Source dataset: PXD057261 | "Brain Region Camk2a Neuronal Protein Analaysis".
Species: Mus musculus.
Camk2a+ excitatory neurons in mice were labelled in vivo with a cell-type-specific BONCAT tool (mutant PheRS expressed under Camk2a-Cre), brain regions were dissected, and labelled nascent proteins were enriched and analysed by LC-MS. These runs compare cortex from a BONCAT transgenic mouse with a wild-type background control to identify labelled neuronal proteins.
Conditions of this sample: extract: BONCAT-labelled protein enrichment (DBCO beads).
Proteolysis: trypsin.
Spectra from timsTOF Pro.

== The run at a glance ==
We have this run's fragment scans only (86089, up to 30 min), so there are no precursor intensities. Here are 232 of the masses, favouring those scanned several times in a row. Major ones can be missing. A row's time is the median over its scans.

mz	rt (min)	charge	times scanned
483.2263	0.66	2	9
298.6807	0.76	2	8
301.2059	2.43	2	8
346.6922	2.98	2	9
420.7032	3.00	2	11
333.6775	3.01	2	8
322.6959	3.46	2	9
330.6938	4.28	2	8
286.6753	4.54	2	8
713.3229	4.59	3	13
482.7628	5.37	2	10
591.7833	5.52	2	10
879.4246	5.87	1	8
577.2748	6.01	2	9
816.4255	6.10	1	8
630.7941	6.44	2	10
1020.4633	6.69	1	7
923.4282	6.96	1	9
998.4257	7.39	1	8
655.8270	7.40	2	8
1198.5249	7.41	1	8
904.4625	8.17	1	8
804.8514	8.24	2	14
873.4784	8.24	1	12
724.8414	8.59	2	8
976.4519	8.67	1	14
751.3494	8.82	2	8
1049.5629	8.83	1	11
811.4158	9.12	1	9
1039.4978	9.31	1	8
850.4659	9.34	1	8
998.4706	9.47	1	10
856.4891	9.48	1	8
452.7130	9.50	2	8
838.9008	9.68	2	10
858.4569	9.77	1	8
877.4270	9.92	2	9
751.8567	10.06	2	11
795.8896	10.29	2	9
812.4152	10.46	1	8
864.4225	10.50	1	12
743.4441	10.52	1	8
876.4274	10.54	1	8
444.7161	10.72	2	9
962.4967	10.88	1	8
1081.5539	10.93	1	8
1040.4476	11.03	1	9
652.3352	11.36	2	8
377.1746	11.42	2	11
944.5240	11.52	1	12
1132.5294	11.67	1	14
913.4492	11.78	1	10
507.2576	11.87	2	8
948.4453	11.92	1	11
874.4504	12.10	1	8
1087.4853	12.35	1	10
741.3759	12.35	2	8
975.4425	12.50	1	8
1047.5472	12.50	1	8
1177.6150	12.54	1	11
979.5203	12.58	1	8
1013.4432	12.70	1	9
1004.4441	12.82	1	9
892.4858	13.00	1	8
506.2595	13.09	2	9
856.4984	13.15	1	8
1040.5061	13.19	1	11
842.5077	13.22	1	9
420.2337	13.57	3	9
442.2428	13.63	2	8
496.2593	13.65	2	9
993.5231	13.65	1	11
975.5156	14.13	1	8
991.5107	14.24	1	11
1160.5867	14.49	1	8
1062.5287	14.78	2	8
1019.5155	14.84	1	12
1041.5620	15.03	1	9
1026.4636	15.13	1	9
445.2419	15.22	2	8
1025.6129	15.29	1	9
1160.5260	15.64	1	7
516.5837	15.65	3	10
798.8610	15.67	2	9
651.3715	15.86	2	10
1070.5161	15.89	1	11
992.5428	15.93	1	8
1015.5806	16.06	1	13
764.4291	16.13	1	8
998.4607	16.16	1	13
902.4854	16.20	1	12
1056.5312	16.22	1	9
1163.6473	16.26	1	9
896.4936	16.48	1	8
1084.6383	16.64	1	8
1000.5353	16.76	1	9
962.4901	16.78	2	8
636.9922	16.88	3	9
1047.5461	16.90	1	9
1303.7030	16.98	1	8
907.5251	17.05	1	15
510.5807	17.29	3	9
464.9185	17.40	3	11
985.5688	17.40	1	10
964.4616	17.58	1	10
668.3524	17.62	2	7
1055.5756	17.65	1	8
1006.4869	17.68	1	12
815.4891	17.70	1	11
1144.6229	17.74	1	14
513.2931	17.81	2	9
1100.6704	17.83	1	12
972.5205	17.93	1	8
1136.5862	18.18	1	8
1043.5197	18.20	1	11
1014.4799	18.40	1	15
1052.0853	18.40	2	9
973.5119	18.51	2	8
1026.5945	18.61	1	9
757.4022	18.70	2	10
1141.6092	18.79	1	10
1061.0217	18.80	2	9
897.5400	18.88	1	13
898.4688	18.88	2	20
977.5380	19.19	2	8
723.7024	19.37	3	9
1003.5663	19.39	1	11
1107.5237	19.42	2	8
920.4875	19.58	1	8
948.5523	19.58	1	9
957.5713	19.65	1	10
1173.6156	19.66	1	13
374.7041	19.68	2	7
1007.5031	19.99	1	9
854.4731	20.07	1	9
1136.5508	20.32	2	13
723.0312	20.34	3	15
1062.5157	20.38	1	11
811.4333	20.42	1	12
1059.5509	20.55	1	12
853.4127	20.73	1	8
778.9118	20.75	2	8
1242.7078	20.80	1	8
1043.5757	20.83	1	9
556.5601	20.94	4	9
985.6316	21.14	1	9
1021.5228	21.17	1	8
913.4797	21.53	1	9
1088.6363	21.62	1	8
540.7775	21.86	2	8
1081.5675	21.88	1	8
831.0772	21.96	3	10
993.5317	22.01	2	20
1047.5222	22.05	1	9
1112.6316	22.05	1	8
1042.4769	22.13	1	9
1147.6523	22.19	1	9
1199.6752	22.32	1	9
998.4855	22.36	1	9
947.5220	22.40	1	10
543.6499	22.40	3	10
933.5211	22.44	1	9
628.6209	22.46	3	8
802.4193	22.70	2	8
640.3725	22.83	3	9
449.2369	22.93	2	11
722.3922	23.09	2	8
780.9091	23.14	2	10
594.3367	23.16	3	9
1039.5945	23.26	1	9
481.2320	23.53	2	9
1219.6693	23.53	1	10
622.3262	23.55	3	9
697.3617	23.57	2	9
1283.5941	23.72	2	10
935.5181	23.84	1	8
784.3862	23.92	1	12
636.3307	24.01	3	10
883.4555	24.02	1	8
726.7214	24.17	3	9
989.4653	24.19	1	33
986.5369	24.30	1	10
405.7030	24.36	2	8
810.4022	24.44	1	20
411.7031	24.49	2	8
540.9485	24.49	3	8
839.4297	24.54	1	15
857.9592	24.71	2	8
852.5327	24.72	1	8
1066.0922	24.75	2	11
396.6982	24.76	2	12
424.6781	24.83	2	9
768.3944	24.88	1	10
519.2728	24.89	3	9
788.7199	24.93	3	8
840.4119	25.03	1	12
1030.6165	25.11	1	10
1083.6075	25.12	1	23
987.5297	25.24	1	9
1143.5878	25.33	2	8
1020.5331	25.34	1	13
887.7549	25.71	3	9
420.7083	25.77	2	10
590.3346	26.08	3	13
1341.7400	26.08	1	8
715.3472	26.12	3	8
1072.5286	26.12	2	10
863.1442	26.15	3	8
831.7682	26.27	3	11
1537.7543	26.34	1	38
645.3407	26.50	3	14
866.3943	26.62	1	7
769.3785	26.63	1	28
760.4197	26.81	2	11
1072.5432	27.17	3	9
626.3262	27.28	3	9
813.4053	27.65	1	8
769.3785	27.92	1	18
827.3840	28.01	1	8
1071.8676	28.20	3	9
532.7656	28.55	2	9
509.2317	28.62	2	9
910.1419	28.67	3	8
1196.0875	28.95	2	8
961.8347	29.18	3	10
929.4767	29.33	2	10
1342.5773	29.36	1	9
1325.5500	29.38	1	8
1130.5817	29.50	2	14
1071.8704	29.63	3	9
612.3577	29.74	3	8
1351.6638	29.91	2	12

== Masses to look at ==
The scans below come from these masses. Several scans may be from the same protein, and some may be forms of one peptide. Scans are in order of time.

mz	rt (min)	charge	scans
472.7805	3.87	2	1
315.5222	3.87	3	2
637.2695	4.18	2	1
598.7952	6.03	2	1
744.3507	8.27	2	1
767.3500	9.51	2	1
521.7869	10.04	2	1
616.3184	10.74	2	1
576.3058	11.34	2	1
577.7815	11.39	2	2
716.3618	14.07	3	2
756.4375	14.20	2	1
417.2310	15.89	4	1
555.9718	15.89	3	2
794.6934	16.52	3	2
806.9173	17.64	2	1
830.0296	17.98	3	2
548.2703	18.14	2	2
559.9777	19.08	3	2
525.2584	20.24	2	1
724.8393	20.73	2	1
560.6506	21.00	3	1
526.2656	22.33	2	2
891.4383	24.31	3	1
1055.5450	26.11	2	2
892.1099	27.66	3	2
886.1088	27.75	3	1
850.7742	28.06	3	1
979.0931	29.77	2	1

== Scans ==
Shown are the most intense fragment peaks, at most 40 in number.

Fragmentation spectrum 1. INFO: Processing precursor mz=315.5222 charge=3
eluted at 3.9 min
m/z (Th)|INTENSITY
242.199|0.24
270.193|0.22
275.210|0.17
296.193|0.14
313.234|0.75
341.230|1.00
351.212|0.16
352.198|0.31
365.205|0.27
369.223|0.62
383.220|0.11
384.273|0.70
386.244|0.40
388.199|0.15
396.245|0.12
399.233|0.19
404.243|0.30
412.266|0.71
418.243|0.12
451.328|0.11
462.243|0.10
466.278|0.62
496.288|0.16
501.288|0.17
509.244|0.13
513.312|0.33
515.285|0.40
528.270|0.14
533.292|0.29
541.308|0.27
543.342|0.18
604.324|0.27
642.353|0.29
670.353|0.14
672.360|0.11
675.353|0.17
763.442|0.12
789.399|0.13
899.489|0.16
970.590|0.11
Ranked matches:
  RIAAEEKK, almost certain
Source protein: ATP synthase F(0) complex subunit e, mitochondrial (Atp5me, Q06185)
Identified fragments:
mz,ion
341.230,b3
313.234,a3
412.266,b4
384.273,a4
386.244,y3-H2O
515.285,y4-H2O
513.312,a5
404.243,y3
642.353,a6
533.292,y4
604.324,y5
541.308,b5
242.199,a2
270.193,b2
275.210,y2
670.353,b6

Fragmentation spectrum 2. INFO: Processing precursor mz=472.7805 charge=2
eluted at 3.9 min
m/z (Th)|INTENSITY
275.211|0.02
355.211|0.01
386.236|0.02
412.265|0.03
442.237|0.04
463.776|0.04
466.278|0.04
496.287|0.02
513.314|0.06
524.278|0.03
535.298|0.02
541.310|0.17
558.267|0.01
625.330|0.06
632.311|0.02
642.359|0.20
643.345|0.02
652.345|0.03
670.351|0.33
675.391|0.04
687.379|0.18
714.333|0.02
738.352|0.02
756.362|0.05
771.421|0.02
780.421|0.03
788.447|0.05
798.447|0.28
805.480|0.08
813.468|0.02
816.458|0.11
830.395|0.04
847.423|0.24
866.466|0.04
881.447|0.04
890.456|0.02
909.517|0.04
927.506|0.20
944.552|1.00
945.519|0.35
The same neutral mass as scan 1, at another charge and at about the same time. The peaks in common include that scan's b4, b5, b6 and y2.
Ranked matches:
  RIAAEEKK, almost certain
Source protein: ATP synthase F(0) complex subunit e, mitochondrial (Atp5me, Q06185)
Identified fragments:
mz,ion
944.552,prec
670.351,b6
798.447,b7
642.359,a6
541.310,b5
513.314,a5
788.447,y7
463.776,prec-H2O++
652.345,b6-H2O
412.265,b4
524.278,b5-NH3
275.211,y2
386.236,y3-H2O
771.421,y7-NH3

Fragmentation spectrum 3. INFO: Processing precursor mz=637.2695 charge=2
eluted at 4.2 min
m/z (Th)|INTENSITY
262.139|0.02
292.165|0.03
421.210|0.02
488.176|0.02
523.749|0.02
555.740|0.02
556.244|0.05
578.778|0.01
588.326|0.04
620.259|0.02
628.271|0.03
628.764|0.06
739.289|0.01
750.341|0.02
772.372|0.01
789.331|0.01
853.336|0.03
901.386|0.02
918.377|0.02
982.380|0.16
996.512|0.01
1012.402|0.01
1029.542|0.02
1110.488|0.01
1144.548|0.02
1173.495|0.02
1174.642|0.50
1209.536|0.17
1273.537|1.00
Ranked matches:
  YKENSQM(+15.99)DDK, almost certain
Source protein: Vacuolar protein sorting-associated protein 35 (Vps35, Q9EQH3)
Identified fragments:
mz,ion
1273.537,prec
982.380,y8
628.764,prec-NH3++
292.165,b2
628.271,prec-H2O++
853.336,y7
421.210,b3
918.377,y8-CH4SO
262.139,y2
750.341,b6
555.740,y9++
1012.402,b8
739.289,y6

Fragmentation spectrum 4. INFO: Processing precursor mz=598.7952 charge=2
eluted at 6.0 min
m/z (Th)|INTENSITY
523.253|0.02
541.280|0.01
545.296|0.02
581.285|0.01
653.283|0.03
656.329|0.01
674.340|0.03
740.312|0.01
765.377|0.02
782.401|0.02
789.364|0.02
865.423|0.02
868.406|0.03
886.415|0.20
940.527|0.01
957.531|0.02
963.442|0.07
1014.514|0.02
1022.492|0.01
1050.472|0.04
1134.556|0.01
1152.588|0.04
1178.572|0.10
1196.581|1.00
Ranked matches:
  SSKEIETQM(+15.99)K, highly likely
Source protein: Dynein regulatory complex subunit 2 (Ccdc65, Q8VHI7)
Identified fragments:
mz,ion
1196.581,prec
886.415,b8-NH3
1050.472,b9
674.340,b6
523.253,y4
545.296,b5
765.377,y6
656.329,b6-H2O

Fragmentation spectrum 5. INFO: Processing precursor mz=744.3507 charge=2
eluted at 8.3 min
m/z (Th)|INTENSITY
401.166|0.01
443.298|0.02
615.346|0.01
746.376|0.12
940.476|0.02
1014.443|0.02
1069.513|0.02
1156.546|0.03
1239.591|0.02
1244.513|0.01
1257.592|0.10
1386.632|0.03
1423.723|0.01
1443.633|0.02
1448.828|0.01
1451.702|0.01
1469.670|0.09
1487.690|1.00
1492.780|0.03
Ranked matches:
  TETSED(-18.01)DLGDKAPK, about even
  TETSEDD(-18.01)LGDKAPK, about even
The doubt is over which residue is modified.
Source protein: Receptor expression-enhancing protein 2 (Reep2, Q8VCD6), if the peptide is right
Identified fragments for the first candidate:
mz,ion
1487.690,prec
1257.592,y12
1156.546,y11
1386.632,y13
940.476,y9
443.298,y4
1069.513,y10
1239.591,y12-H2O
615.346,y6
1244.513,b12
401.166,b4-H2O

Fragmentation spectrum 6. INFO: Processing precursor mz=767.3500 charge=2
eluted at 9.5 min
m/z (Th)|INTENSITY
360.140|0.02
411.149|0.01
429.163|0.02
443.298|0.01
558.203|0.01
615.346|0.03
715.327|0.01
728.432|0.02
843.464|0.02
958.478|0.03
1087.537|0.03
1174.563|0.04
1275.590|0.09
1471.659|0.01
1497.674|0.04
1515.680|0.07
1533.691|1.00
Ranked matches:
  (+27.99)-TETSEDDLGDKAPK, more likely than not
Source protein: Receptor expression-enhancing protein 2 (Reep2, Q8VCD6), if the peptide is right
Identified fragments:
mz,ion
1533.691,prec
1275.590,y12
1174.563,y11
958.478,y9
615.346,y6
1087.537,y10
843.464,y8
728.432,y7
429.163,b4-H2O
360.140,b3
443.298,y4
558.203,b5-H2O

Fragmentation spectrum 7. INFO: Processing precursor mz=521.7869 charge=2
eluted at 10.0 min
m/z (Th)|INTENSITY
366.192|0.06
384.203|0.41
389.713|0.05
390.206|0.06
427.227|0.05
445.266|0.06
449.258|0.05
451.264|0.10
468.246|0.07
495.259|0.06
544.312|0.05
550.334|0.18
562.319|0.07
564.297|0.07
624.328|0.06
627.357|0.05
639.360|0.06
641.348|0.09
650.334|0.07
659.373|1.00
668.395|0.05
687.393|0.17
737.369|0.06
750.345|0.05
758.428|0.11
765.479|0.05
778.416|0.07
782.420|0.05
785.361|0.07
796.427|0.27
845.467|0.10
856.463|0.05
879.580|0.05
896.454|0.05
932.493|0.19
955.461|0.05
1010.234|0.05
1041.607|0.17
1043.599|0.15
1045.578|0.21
Ranked matches:
  FVHPTLSNK, almost certain
Source protein: Receptor expression-enhancing protein 2 (Reep2, Q8VCD6)
Identified fragments:
mz,ion
659.373,y6
384.203,b3
796.427,y7
564.297,b5-H2O
562.319,y5
778.416,y7-H2O
390.206,y7-NH3++
366.192,b3-H2O
544.312,y5-H2O
389.713,y7-H2O++
782.420,b7
896.454,b8

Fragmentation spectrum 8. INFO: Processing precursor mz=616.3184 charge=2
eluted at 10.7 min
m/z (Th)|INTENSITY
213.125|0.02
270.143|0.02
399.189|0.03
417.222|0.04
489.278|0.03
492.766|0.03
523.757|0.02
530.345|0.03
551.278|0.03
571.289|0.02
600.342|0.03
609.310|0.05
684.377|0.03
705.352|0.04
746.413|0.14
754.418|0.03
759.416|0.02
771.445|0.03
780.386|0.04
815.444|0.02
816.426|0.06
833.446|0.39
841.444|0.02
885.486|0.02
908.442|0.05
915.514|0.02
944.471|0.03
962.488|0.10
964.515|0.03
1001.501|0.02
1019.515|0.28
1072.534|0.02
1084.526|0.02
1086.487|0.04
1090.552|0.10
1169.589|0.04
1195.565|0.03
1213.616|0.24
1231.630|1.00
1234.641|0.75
Ranked matches:
  (+27.99)-LAGESESNLRK, highly likely
Source protein: Transitional endoplasmic reticulum ATPase (Vcp, Q01853)
Identified fragments:
mz,ion
1231.630,prec
833.446,y7
1019.515,y9
746.413,y6
1090.552,y10
962.488,y8
816.426,y7-NH3
417.222,y7++
399.189,b4
530.345,y4
600.342,y5-NH3
944.471,y8-H2O
1001.501,y9-H2O
1072.534,y10-H2O
270.143,b3
213.125,b2
815.444,y7-H2O

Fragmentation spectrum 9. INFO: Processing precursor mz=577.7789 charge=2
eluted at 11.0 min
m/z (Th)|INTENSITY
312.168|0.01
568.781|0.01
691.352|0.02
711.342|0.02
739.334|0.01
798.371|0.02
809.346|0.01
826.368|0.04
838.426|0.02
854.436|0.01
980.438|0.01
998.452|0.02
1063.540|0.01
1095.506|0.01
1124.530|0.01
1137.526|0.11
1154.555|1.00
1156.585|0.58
Ranked matches:
  RC(+57.02)FFGASPGR, highly likely
Source protein: Protein kinase C gamma type (Prkcg, P63318)
Identified fragments:
mz,ion
1154.555,prec
826.368,b7
998.452,y9
838.426,y8
798.371,a7
691.352,y7
711.342,a6
312.168,y3-NH3
809.346,b7-NH3
980.438,b9
739.334,b6

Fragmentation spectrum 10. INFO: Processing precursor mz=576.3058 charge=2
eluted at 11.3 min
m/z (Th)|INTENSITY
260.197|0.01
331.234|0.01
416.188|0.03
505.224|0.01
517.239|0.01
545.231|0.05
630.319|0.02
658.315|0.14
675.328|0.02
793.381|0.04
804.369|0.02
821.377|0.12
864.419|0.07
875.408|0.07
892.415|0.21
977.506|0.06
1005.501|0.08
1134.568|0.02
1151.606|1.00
Ranked matches:
  RGSDELYAIK, almost certain
Source protein: Protein kinase C gamma type (Prkcg, P63318)
Identified fragments:
mz,ion
1151.606,prec
892.415,b8
658.315,b6
821.377,b7
1005.501,b9
864.419,a8
977.506,a9
545.231,b5
793.381,a7
416.188,b4
630.319,a6
517.239,a5
331.234,y3
260.197,y2
Probable co-eluting peptide: YLAEVAAGDDK (2+), giving y5 505.224, y7 675.328, y8 804.369, y9 875.408

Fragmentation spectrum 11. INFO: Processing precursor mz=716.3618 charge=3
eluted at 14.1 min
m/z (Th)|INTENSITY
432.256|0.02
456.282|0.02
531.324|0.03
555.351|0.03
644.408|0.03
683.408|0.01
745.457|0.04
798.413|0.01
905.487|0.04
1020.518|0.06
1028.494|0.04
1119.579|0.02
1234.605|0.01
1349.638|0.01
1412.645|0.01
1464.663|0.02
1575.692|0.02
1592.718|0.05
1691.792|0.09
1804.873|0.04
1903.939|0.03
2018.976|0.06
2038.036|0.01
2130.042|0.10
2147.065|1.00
Ranked matches:
  KDVIVQDDDVDC(+57.02)TLVEKR, almost certain
Source protein: Protein kinase C gamma type (Prkcg, P63318)
Identified fragments:
mz,ion
2147.065,prec
1691.792,y14
2018.976,y17
1020.518,y8
1592.718,y13
1804.873,y15
1028.494,b9
745.457,y6
905.487,y7
1903.939,y16
644.408,y5
555.351,b5
531.324,y4
1119.579,y9
456.282,b4
1575.692,y13-NH3
432.256,y3
1464.663,y12
1234.605,y10
683.408,b6
1349.638,y11

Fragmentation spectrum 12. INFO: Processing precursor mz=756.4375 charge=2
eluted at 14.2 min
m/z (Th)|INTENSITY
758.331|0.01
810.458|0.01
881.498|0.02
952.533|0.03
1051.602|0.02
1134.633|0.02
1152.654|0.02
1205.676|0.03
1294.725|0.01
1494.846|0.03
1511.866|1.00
Ranked matches:
  RGLNLAANAAVTAAAK, highly likely
Source protein: Receptor expression-enhancing protein 2 (Reep2, Q8VCD6)
Identified fragments:
mz,ion
1511.866,prec
1205.676,b13-H2O
952.533,b10
1152.654,b12
1051.602,b11
1134.633,b12-H2O
881.498,b9
810.458,b8
1294.725,b14

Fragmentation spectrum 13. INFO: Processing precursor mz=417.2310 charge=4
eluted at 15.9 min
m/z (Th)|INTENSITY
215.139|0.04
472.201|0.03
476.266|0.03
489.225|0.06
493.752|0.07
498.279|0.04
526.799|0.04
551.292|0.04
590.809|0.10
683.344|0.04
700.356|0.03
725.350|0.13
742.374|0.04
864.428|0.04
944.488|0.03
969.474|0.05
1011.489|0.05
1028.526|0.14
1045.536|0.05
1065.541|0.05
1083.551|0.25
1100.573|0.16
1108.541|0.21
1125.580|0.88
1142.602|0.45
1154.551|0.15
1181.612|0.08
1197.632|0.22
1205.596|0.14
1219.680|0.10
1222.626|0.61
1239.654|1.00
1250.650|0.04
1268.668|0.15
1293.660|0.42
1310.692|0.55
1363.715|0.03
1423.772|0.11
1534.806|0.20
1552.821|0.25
Ranked matches:
  LEIAPPFRPRPC(+57.02)GR, almost certain
Source protein: Protein kinase C gamma type (Prkcg, P63318)
Identified fragments:
mz,ion
1239.654,y10
1125.580,y9-NH3
1222.626,y10-NH3
1310.692,y11
1142.602,y9
1293.660,y11-NH3
1552.821,y13
1534.806,y13-H2O
1028.526,y8-NH3
725.350,y6-NH3
1423.772,y12
489.225,y4
742.374,y6
215.139,a2
472.201,y4-NH3

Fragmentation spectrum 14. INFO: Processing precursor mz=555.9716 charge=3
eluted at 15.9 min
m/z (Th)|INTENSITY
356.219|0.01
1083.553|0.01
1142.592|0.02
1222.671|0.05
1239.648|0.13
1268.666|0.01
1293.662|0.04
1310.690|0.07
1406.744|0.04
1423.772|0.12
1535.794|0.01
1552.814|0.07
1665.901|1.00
The same neutral mass as scan 13, in a different charge state and at about the same time. Recurring here: scan 13's y9, y10, y11, y12 and y13.
Ranked matches:
  LEIAPPFRPRPC(+57.02)GR, highly likely
Source protein: Protein kinase C gamma type (Prkcg, P63318)
Identified fragments:
mz,ion
1665.901,prec
1239.648,y10
1423.772,y12
1310.690,y11
1552.814,y13
1406.744,y12-NH3
1293.662,y11-NH3
1142.592,y9
356.219,b3
1535.794,y13-NH3

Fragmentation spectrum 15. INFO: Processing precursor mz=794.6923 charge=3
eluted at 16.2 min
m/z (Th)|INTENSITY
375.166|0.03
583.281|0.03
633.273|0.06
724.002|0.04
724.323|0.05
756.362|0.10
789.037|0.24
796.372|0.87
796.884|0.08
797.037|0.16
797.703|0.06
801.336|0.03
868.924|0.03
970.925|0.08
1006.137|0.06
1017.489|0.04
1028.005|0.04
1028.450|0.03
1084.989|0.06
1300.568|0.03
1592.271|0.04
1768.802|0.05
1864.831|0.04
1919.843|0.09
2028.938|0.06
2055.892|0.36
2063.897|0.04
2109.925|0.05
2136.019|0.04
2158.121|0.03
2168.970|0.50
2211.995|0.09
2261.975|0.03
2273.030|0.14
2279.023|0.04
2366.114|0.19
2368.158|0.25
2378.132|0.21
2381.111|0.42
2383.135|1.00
Ranked matches:
  NVIDGDLC(+57.02)EQFNSM(+15.99)EPNKQK, about even
Source protein: Splicing factor 3B subunit 3 (Sf3b3, Q921M3), if the peptide is right
Identified fragments:
mz,ion
2168.970,y18
2055.892,y17
789.037,prec-NH3+++
970.925,y16++
1084.989,y18++
1768.802,y14
1028.450,y17++

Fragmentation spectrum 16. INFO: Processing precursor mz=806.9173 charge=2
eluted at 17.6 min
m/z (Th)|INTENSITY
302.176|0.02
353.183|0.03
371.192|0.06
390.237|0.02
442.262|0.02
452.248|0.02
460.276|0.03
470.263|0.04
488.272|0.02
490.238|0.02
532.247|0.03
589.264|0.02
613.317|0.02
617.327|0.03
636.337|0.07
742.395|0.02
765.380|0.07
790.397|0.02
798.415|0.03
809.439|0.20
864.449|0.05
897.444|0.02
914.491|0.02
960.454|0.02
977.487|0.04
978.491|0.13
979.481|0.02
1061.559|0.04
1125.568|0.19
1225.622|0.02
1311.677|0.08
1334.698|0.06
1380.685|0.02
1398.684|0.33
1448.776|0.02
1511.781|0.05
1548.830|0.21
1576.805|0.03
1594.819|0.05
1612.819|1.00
Ranked matches:
  TLSSVFNVEM(+15.99)VKDK, almost certain
Source protein: ATP synthase mitochondrial F1 complex assembly factor 1 (Atpaf1, Q811I0)
Identified fragments:
mz,ion
1612.819,prec
1398.684,y12
1125.568,y9
978.491,y8
1311.677,y11
636.337,y5
765.380,y6
371.192,b4-H2O
1334.698,y12-CH4SO
864.449,y7
1511.781,y13
1061.559,y9-CH4SO
470.263,b5-H2O
977.487,b9
460.276,a5
798.415,prec-NH3++
617.327,b6-H2O
1380.685,y12-H2O
914.491,y8-CH4SO
390.237,y3
488.272,b5
960.454,b9-NH3
302.176,b3

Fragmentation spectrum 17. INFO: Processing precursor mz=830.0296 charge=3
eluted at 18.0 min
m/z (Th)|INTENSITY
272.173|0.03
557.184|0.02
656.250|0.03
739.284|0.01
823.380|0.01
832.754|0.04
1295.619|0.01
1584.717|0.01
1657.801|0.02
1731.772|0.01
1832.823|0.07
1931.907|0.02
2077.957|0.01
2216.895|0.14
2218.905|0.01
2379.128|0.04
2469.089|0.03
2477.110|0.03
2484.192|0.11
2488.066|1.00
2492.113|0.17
Ranked matches:
  C(+39.99)HEFVTFEC(+57.02)PGAGKGPQTDDPR, less likely
Source protein: Protein kinase C gamma type (Prkcg, P63318), if the peptide is right
Identified fragments:
mz,ion
2488.066,prec
2216.895,b20
1832.823,y17
656.250,b5
272.173,y2
1931.907,y18
557.184,b4
739.284,b6-H2O
1731.772,y16
1584.717,y15
1295.619,y13

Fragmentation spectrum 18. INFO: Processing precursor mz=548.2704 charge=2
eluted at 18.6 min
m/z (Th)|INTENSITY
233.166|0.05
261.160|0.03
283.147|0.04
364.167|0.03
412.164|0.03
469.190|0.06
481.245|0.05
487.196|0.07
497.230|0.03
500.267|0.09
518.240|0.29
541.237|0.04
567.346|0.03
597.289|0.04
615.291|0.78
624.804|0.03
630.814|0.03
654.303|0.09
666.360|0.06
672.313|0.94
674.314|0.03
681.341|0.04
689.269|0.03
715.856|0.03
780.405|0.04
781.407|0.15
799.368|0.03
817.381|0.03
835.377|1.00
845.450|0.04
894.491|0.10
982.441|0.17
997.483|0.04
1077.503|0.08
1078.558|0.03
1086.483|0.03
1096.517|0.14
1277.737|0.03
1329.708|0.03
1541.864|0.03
Ranked matches:
  LFYGPPGC(+57.02)GK, almost certain
Source protein: Transitional endoplasmic reticulum ATPase (Vcp, Q01853)
Identified fragments:
mz,ion
835.377,y8
672.313,y7
615.291,y6
518.240,y5
982.441,y9
469.190,internal-PPGC(+57.02)G
233.166,a2
481.245,b4
261.160,b2
412.164,internal-PPGC(+57.02)
364.167,y3

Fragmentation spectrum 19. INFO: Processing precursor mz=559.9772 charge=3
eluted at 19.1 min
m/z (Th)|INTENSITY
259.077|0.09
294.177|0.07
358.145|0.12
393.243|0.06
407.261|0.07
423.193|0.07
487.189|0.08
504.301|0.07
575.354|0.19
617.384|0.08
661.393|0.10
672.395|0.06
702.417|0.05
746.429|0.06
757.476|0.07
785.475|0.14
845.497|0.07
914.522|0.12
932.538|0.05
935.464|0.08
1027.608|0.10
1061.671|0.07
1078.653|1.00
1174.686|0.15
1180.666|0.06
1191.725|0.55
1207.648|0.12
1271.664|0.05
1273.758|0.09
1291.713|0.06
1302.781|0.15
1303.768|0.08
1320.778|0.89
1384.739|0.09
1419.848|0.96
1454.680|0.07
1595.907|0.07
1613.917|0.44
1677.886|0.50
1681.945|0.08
Ranked matches:
  (-18.01)-EM(+15.99)VELPLRHPALFK, highly likely
Source protein: Transitional endoplasmic reticulum ATPase (Vcp, Q01853)
Identified fragments:
mz,ion
1078.653,y9
1419.848,y12
1320.778,y11
1191.725,y10
575.354,y5
1174.686,y10-NH3
1302.781,y11-H2O
358.145,b3
1384.739,b12
259.077,b2
487.189,b4
1303.768,y11-NH3
294.177,y2
504.301,internal-PLRH
407.261,y3
672.395,internal-PLRHPA
1271.664,b11

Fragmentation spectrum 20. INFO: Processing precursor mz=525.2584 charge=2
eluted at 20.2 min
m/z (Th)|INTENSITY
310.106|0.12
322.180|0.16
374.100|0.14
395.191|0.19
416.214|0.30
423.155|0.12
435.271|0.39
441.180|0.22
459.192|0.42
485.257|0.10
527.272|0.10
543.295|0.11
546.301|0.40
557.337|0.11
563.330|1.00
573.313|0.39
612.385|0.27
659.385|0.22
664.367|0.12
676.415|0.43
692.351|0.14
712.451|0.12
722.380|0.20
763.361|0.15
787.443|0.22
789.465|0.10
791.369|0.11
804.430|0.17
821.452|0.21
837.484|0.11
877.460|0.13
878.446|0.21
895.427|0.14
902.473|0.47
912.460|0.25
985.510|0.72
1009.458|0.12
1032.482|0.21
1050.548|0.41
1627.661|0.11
Ranked matches:
  M(+15.99)DE(-18.01)LQLFR, more likely than not
  M(+15.99)D(-18.01)ELQLFR, less likely
The doubt is over which residue is modified.
Source protein: Transitional endoplasmic reticulum ATPase (Vcp, Q01853)
Identified fragments for the first candidate:
mz,ion
563.330,y4
902.473,y7
676.415,y5
546.301,y4-NH3
435.271,y3
659.385,y5-NH3
787.443,y6
374.100,b3
310.106,b3-CH4SO

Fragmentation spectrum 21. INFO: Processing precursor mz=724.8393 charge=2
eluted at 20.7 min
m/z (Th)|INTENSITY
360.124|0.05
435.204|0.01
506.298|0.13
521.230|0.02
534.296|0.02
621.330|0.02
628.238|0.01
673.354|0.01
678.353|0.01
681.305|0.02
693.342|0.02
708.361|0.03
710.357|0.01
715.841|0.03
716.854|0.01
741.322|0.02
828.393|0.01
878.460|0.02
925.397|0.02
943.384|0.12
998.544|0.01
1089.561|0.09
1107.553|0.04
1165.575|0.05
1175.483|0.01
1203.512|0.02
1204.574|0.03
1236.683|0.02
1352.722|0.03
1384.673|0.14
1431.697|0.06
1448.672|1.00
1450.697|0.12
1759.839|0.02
Ranked matches:
  PM(+15.99)DPNGLSDPYVK, highly likely
  P(+15.99)MDPNGLSDPYVK, less likely
The doubt is over which residue is modified.
Source protein: Protein kinase C gamma type (Prkcg, P63318) (or a close relative)
Identified fragments for the first candidate:
mz,ion
1448.672,prec
506.298,y4
943.384,b9
1089.561,y10
360.124,b3
1204.574,y11
715.841,prec-H2O++
708.361,y6
878.460,y8
741.322,b7
621.330,y5
1203.512,b11
628.238,b6

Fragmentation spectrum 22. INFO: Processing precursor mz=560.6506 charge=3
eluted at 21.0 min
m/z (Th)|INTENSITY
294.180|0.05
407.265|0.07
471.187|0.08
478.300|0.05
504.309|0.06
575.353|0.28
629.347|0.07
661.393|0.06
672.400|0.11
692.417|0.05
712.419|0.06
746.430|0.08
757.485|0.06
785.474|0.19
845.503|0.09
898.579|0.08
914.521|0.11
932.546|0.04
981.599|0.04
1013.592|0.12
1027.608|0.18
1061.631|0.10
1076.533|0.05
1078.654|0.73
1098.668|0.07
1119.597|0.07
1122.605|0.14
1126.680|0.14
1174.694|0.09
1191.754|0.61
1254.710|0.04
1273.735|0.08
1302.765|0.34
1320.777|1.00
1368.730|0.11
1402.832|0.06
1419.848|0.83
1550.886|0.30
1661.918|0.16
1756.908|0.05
Compared with scan 19, the neutral mass is about 2.02 Da heavier. Recurring here: that scan's y2, y3, y5, y9, y11 and y12.
Ranked matches:
  EMVELPLRHPALFK, almost certain
Source protein: Transitional endoplasmic reticulum ATPase (Vcp, Q01853)
Identified fragments:
mz,ion
1320.777,y11
1419.848,y12
1078.654,y9
1191.754,y10
1302.765,y11-H2O
1550.886,y13
575.353,y5
1368.730,b12-H2O
1061.631,y9-NH3
1174.694,y10-NH3
471.187,b4-H2O
407.265,y3
712.419,y6
1402.832,y12-NH3
478.300,y4
294.180,y2
981.599,y8

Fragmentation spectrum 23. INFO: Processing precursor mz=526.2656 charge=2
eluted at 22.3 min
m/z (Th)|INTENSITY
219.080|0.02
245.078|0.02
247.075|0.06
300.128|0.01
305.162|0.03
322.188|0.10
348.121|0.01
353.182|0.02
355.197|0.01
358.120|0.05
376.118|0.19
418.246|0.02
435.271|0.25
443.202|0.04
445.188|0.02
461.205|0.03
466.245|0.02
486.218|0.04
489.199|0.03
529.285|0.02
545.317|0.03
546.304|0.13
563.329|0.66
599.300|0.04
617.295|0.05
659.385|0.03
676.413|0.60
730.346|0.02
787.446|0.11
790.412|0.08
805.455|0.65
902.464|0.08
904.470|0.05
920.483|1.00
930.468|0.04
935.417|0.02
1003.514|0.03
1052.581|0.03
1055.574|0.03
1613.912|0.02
Ranked matches:
  MDELQLFR, almost certain
Source protein: Transitional endoplasmic reticulum ATPase (Vcp, Q01853)
Identified fragments:
mz,ion
920.483,y7
563.329,y4
805.455,y6
676.413,y5
435.271,y3
376.118,b3
546.304,y4-NH3
787.446,y6-H2O
322.188,y2
902.464,y7-H2O
247.075,b2
486.218,internal-DELQ
461.205,a4
545.317,y4-H2O
489.199,b4
659.385,y5-NH3
305.162,y2-NH3
730.346,b6
219.080,a2
245.078,internal-DE
418.246,y3-NH3
348.121,a3

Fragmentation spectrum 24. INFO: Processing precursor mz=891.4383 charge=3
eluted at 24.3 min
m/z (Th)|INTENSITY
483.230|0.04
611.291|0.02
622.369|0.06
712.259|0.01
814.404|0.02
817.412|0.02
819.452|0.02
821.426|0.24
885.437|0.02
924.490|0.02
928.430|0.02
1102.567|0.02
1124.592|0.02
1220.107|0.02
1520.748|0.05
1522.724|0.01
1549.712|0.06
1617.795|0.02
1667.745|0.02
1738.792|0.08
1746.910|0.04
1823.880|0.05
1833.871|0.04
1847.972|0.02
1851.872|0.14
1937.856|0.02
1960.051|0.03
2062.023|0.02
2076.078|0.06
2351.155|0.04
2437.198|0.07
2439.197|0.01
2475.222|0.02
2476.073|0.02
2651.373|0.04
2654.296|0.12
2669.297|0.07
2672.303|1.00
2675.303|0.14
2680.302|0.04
Ranked matches:
  SFSM(+15.99)QDLTLIRDEDALPLQGPD(-18.01)GR, more likely than not
Source protein: Receptor expression-enhancing protein 2 (Reep2, Q8VCD6), if the peptide is right
Identified fragments:
mz,ion
2672.303,prec
821.426,y8
1851.872,b16
1738.792,b15
2076.078,y19
1520.748,y14
1823.880,a16
1833.871,b16-H2O
1746.910,y16
483.230,y5
2351.155,y21
1847.972,y17
1667.745,b14
611.291,y6
1102.567,y20++
2062.023,b18
885.437,prec-H2O+++
924.490,y17++
817.412,y15++
712.259,b6

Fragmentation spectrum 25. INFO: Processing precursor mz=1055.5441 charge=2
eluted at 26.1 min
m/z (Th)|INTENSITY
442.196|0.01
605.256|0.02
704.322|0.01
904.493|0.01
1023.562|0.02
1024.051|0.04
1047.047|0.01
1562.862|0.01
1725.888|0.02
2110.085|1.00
Ranked matches:
  YM(+15.99)SVIAELEQSGLGAELKR, about even
Source protein: ATP synthase mitochondrial F1 complex assembly factor 1 (Atpaf1, Q811I0), if the peptide is right
Identified fragments:
mz,ion
2110.085,prec
1047.047,prec-NH3++

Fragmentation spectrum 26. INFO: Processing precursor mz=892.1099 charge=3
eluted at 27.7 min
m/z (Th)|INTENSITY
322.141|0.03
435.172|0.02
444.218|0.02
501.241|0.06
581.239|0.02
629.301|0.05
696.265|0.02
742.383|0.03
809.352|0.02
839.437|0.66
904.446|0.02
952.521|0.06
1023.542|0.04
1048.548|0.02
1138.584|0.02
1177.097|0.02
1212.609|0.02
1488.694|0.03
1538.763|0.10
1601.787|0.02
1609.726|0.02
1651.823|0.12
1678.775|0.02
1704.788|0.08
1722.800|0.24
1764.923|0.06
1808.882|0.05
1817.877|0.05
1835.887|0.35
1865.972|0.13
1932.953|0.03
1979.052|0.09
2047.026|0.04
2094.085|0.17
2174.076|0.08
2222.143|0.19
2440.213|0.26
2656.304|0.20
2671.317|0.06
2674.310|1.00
Ranked matches:
  SFSMQDLTLIRDEDALPLQGPDGR, almost certain
Source protein: Receptor expression-enhancing protein 2 (Reep2, Q8VCD6)
Identified fragments:
mz,ion
2674.310,prec
839.437,y8
1835.887,b16
2440.213,y22
1722.800,b15
2222.143,y20
2094.085,y19
1865.972,y17
1538.763,y14
1979.052,y18
1704.788,b15-H2O
2174.076,b19
952.521,y9
1764.923,y16
501.241,y5
629.301,y6
1817.877,b16-H2O
1932.953,b17
322.141,b3
742.383,y7
809.352,b7
1138.584,y11
696.265,b6
581.239,b5
1177.097,y21++
444.218,y4
435.172,b4-H2O

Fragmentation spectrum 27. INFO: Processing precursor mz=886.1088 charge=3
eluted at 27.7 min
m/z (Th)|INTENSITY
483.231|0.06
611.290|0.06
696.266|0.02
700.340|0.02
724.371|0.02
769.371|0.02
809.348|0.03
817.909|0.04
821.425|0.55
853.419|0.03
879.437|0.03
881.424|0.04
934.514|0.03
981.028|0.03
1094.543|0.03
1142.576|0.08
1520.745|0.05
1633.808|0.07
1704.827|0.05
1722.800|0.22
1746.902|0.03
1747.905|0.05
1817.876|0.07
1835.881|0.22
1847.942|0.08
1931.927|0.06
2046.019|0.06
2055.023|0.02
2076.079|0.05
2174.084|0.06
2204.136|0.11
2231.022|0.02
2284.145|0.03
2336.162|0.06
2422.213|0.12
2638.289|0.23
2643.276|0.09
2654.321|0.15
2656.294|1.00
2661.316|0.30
Compared with scan 26, this peptide measures about 18.00 Da lighter. Shared peaks include that scan's b6, b7, b15, b16 and b19. Shifted by that mass: scan 26's y5 to 483.231, y6 to 611.290, y7 to 724.371, y8 to 821.425, y9 to 934.514.
Ranked matches:
  SFSMQDLTLIRDEDALPLQGPD(-18.01)GR, highly likely
Source protein: Receptor expression-enhancing protein 2 (Reep2, Q8VCD6)
Identified fragments:
mz,ion
2656.294,prec
821.425,y8
1722.800,b15
1835.881,b16
2422.213,y22
2204.136,y20
1847.942,y17
1817.876,b16-H2O
1633.808,y15
483.231,y5
2174.084,b19
611.290,y6
2046.019,b18
2076.079,y19
1520.745,y14
1747.905,y16 isotope
809.348,b7
934.514,y9
981.028,y18++
1746.902,y16
724.371,y7
696.266,b6

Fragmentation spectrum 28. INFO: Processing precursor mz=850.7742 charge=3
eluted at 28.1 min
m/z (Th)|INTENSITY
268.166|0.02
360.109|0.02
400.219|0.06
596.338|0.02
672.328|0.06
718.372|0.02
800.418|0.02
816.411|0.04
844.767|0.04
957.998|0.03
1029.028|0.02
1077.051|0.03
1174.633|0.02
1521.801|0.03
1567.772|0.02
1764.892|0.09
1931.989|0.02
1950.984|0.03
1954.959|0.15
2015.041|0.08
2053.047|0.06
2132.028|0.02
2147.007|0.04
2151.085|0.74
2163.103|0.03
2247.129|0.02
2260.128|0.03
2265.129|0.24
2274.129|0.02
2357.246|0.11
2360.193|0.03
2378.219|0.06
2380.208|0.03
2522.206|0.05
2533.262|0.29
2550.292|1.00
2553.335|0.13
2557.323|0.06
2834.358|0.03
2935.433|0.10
Ranked matches:
  ATLNPVW(+3.99)NETFVFNLKPGDVER, about even
Source protein: Protein kinase C gamma type (Prkcg, P63318), if the peptide is right
Identified fragments:
mz,ion
2550.292,prec
2151.085,y18
2265.129,y19
1954.959,y16
1764.892,y15
2015.041,b18-H2O
2378.219,y20
400.219,b4
672.328,y6
844.767,prec-H2O+++
2360.193,y20-H2O
1521.801,y13
2247.129,b20
1174.633,y10
268.166,b3-H2O
596.338,b6
800.418,y7

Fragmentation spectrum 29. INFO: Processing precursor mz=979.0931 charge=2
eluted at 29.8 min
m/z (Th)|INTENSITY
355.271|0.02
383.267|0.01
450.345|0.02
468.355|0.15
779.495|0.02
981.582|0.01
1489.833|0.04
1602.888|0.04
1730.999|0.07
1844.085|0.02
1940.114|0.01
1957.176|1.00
Ranked matches:
  LLKIPVDTYNNILTVLK, highly likely
Source protein: Vacuolar protein sorting-associated protein 35 (Vps35, Q9EQH3)
Identified fragments:
mz,ion
1957.176,prec
468.355,b4
1730.999,y15
1602.888,y14
1489.833,y13
355.271,b3
450.345,b4-H2O
779.495,b7
1844.085,y16

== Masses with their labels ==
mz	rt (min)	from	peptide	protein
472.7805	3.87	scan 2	RIAAEEKK	Atp5me
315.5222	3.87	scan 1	RIAAEEKK	Atp5me
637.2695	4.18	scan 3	YKENSQM(+15.99)DDK	Vps35
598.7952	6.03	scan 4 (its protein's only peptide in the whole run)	SSKEIETQM(+15.99)K	Ccdc65 (rests on one peptide)
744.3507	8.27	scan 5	TETSED(-18.01)DLGDKAPK (only a guess)	Reep2, if the peptide is right
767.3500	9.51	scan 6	(+27.99)-TETSEDDLGDKAPK (uncertain)	Reep2, if the peptide is right
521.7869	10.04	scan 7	FVHPTLSNK	Reep2
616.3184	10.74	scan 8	(+27.99)-LAGESESNLRK	Vcp
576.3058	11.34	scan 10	RGSDELYAIK	Prkcg
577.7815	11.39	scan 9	RC(+57.02)FFGASPGR	Prkcg
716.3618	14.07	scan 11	KDVIVQDDDVDC(+57.02)TLVEKR	Prkcg
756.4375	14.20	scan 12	RGLNLAANAAVTAAAK	Reep2
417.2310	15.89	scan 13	LEIAPPFRPRPC(+57.02)GR	Prkcg
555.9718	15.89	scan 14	LEIAPPFRPRPC(+57.02)GR	Prkcg
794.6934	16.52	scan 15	NVIDGDLC(+57.02)EQFNSM(+15.99)EPNKQK (uncertain)	Sf3b3, if the peptide is right
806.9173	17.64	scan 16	TLSSVFNVEM(+15.99)VKDK	Atpaf1
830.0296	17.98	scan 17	C(+39.99)HEFVTFEC(+57.02)PGAGKGPQTDDPR (only a guess)	Prkcg, if the peptide is right
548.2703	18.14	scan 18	LFYGPPGC(+57.02)GK	Vcp
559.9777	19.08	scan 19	(-18.01)-EM(+15.99)VELPLRHPALFK	Vcp
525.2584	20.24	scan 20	M(+15.99)DE(-18.01)LQLFR (site uncertain)	Vcp
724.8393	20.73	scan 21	PM(+15.99)DPNGLSDPYVK (site uncertain)	Prkcg (or a close relative)
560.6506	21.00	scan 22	EMVELPLRHPALFK	Vcp
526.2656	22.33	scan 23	MDELQLFR	Vcp
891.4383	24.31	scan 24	SFSM(+15.99)QDLTLIRDEDALPLQGPD(-18.01)GR (uncertain)	Reep2, if the peptide is right
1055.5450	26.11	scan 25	YM(+15.99)SVIAELEQSGLGAELKR (uncertain)	Atpaf1, if the peptide is right
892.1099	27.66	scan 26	SFSMQDLTLIRDEDALPLQGPDGR	Reep2
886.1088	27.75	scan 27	SFSMQDLTLIRDEDALPLQGPD(-18.01)GR	Reep2
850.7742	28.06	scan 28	ATLNPVW(+3.99)NETFVFNLKPGDVER (only a guess)	Prkcg, if the peptide is right
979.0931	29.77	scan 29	LLKIPVDTYNNILTVLK	Vps35

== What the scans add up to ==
- Scans 3 and 29: 2 peptides of Vacuolar protein sorting-associated protein 35 (Vps35, Q9EQH3). These scans cover residues 401-417 and 543-552 of its 796 residues.
- Scans 7, 12, 26 and 27: 3 peptides of Receptor expression-enhancing protein 2 (Reep2, Q8VCD6). These scans cover residues 91-99, 124-139 and 150-173 of its 254 residues. Scans 5, 6 and 24 may belong here too.
- Scans 8, 18, 19, 20, 22 and 23: 4 peptides of Transitional endoplasmic reticulum ATPase (Vcp, Q01853). These scans cover residues 46-53, 218-231, 278-288 and 515-524 of its 806 residues.
- Scans 9, 10, 11, 13, 14 and 21: 5 peptides of Protein kinase C gamma type (Prkcg, P63318). These scans cover residues 185-197, 336-345, 371-380, 384-401 and 625-638 of its 697 residues. 1 of the peptides could also come from a close relative. Scans 17 and 28 may belong here too.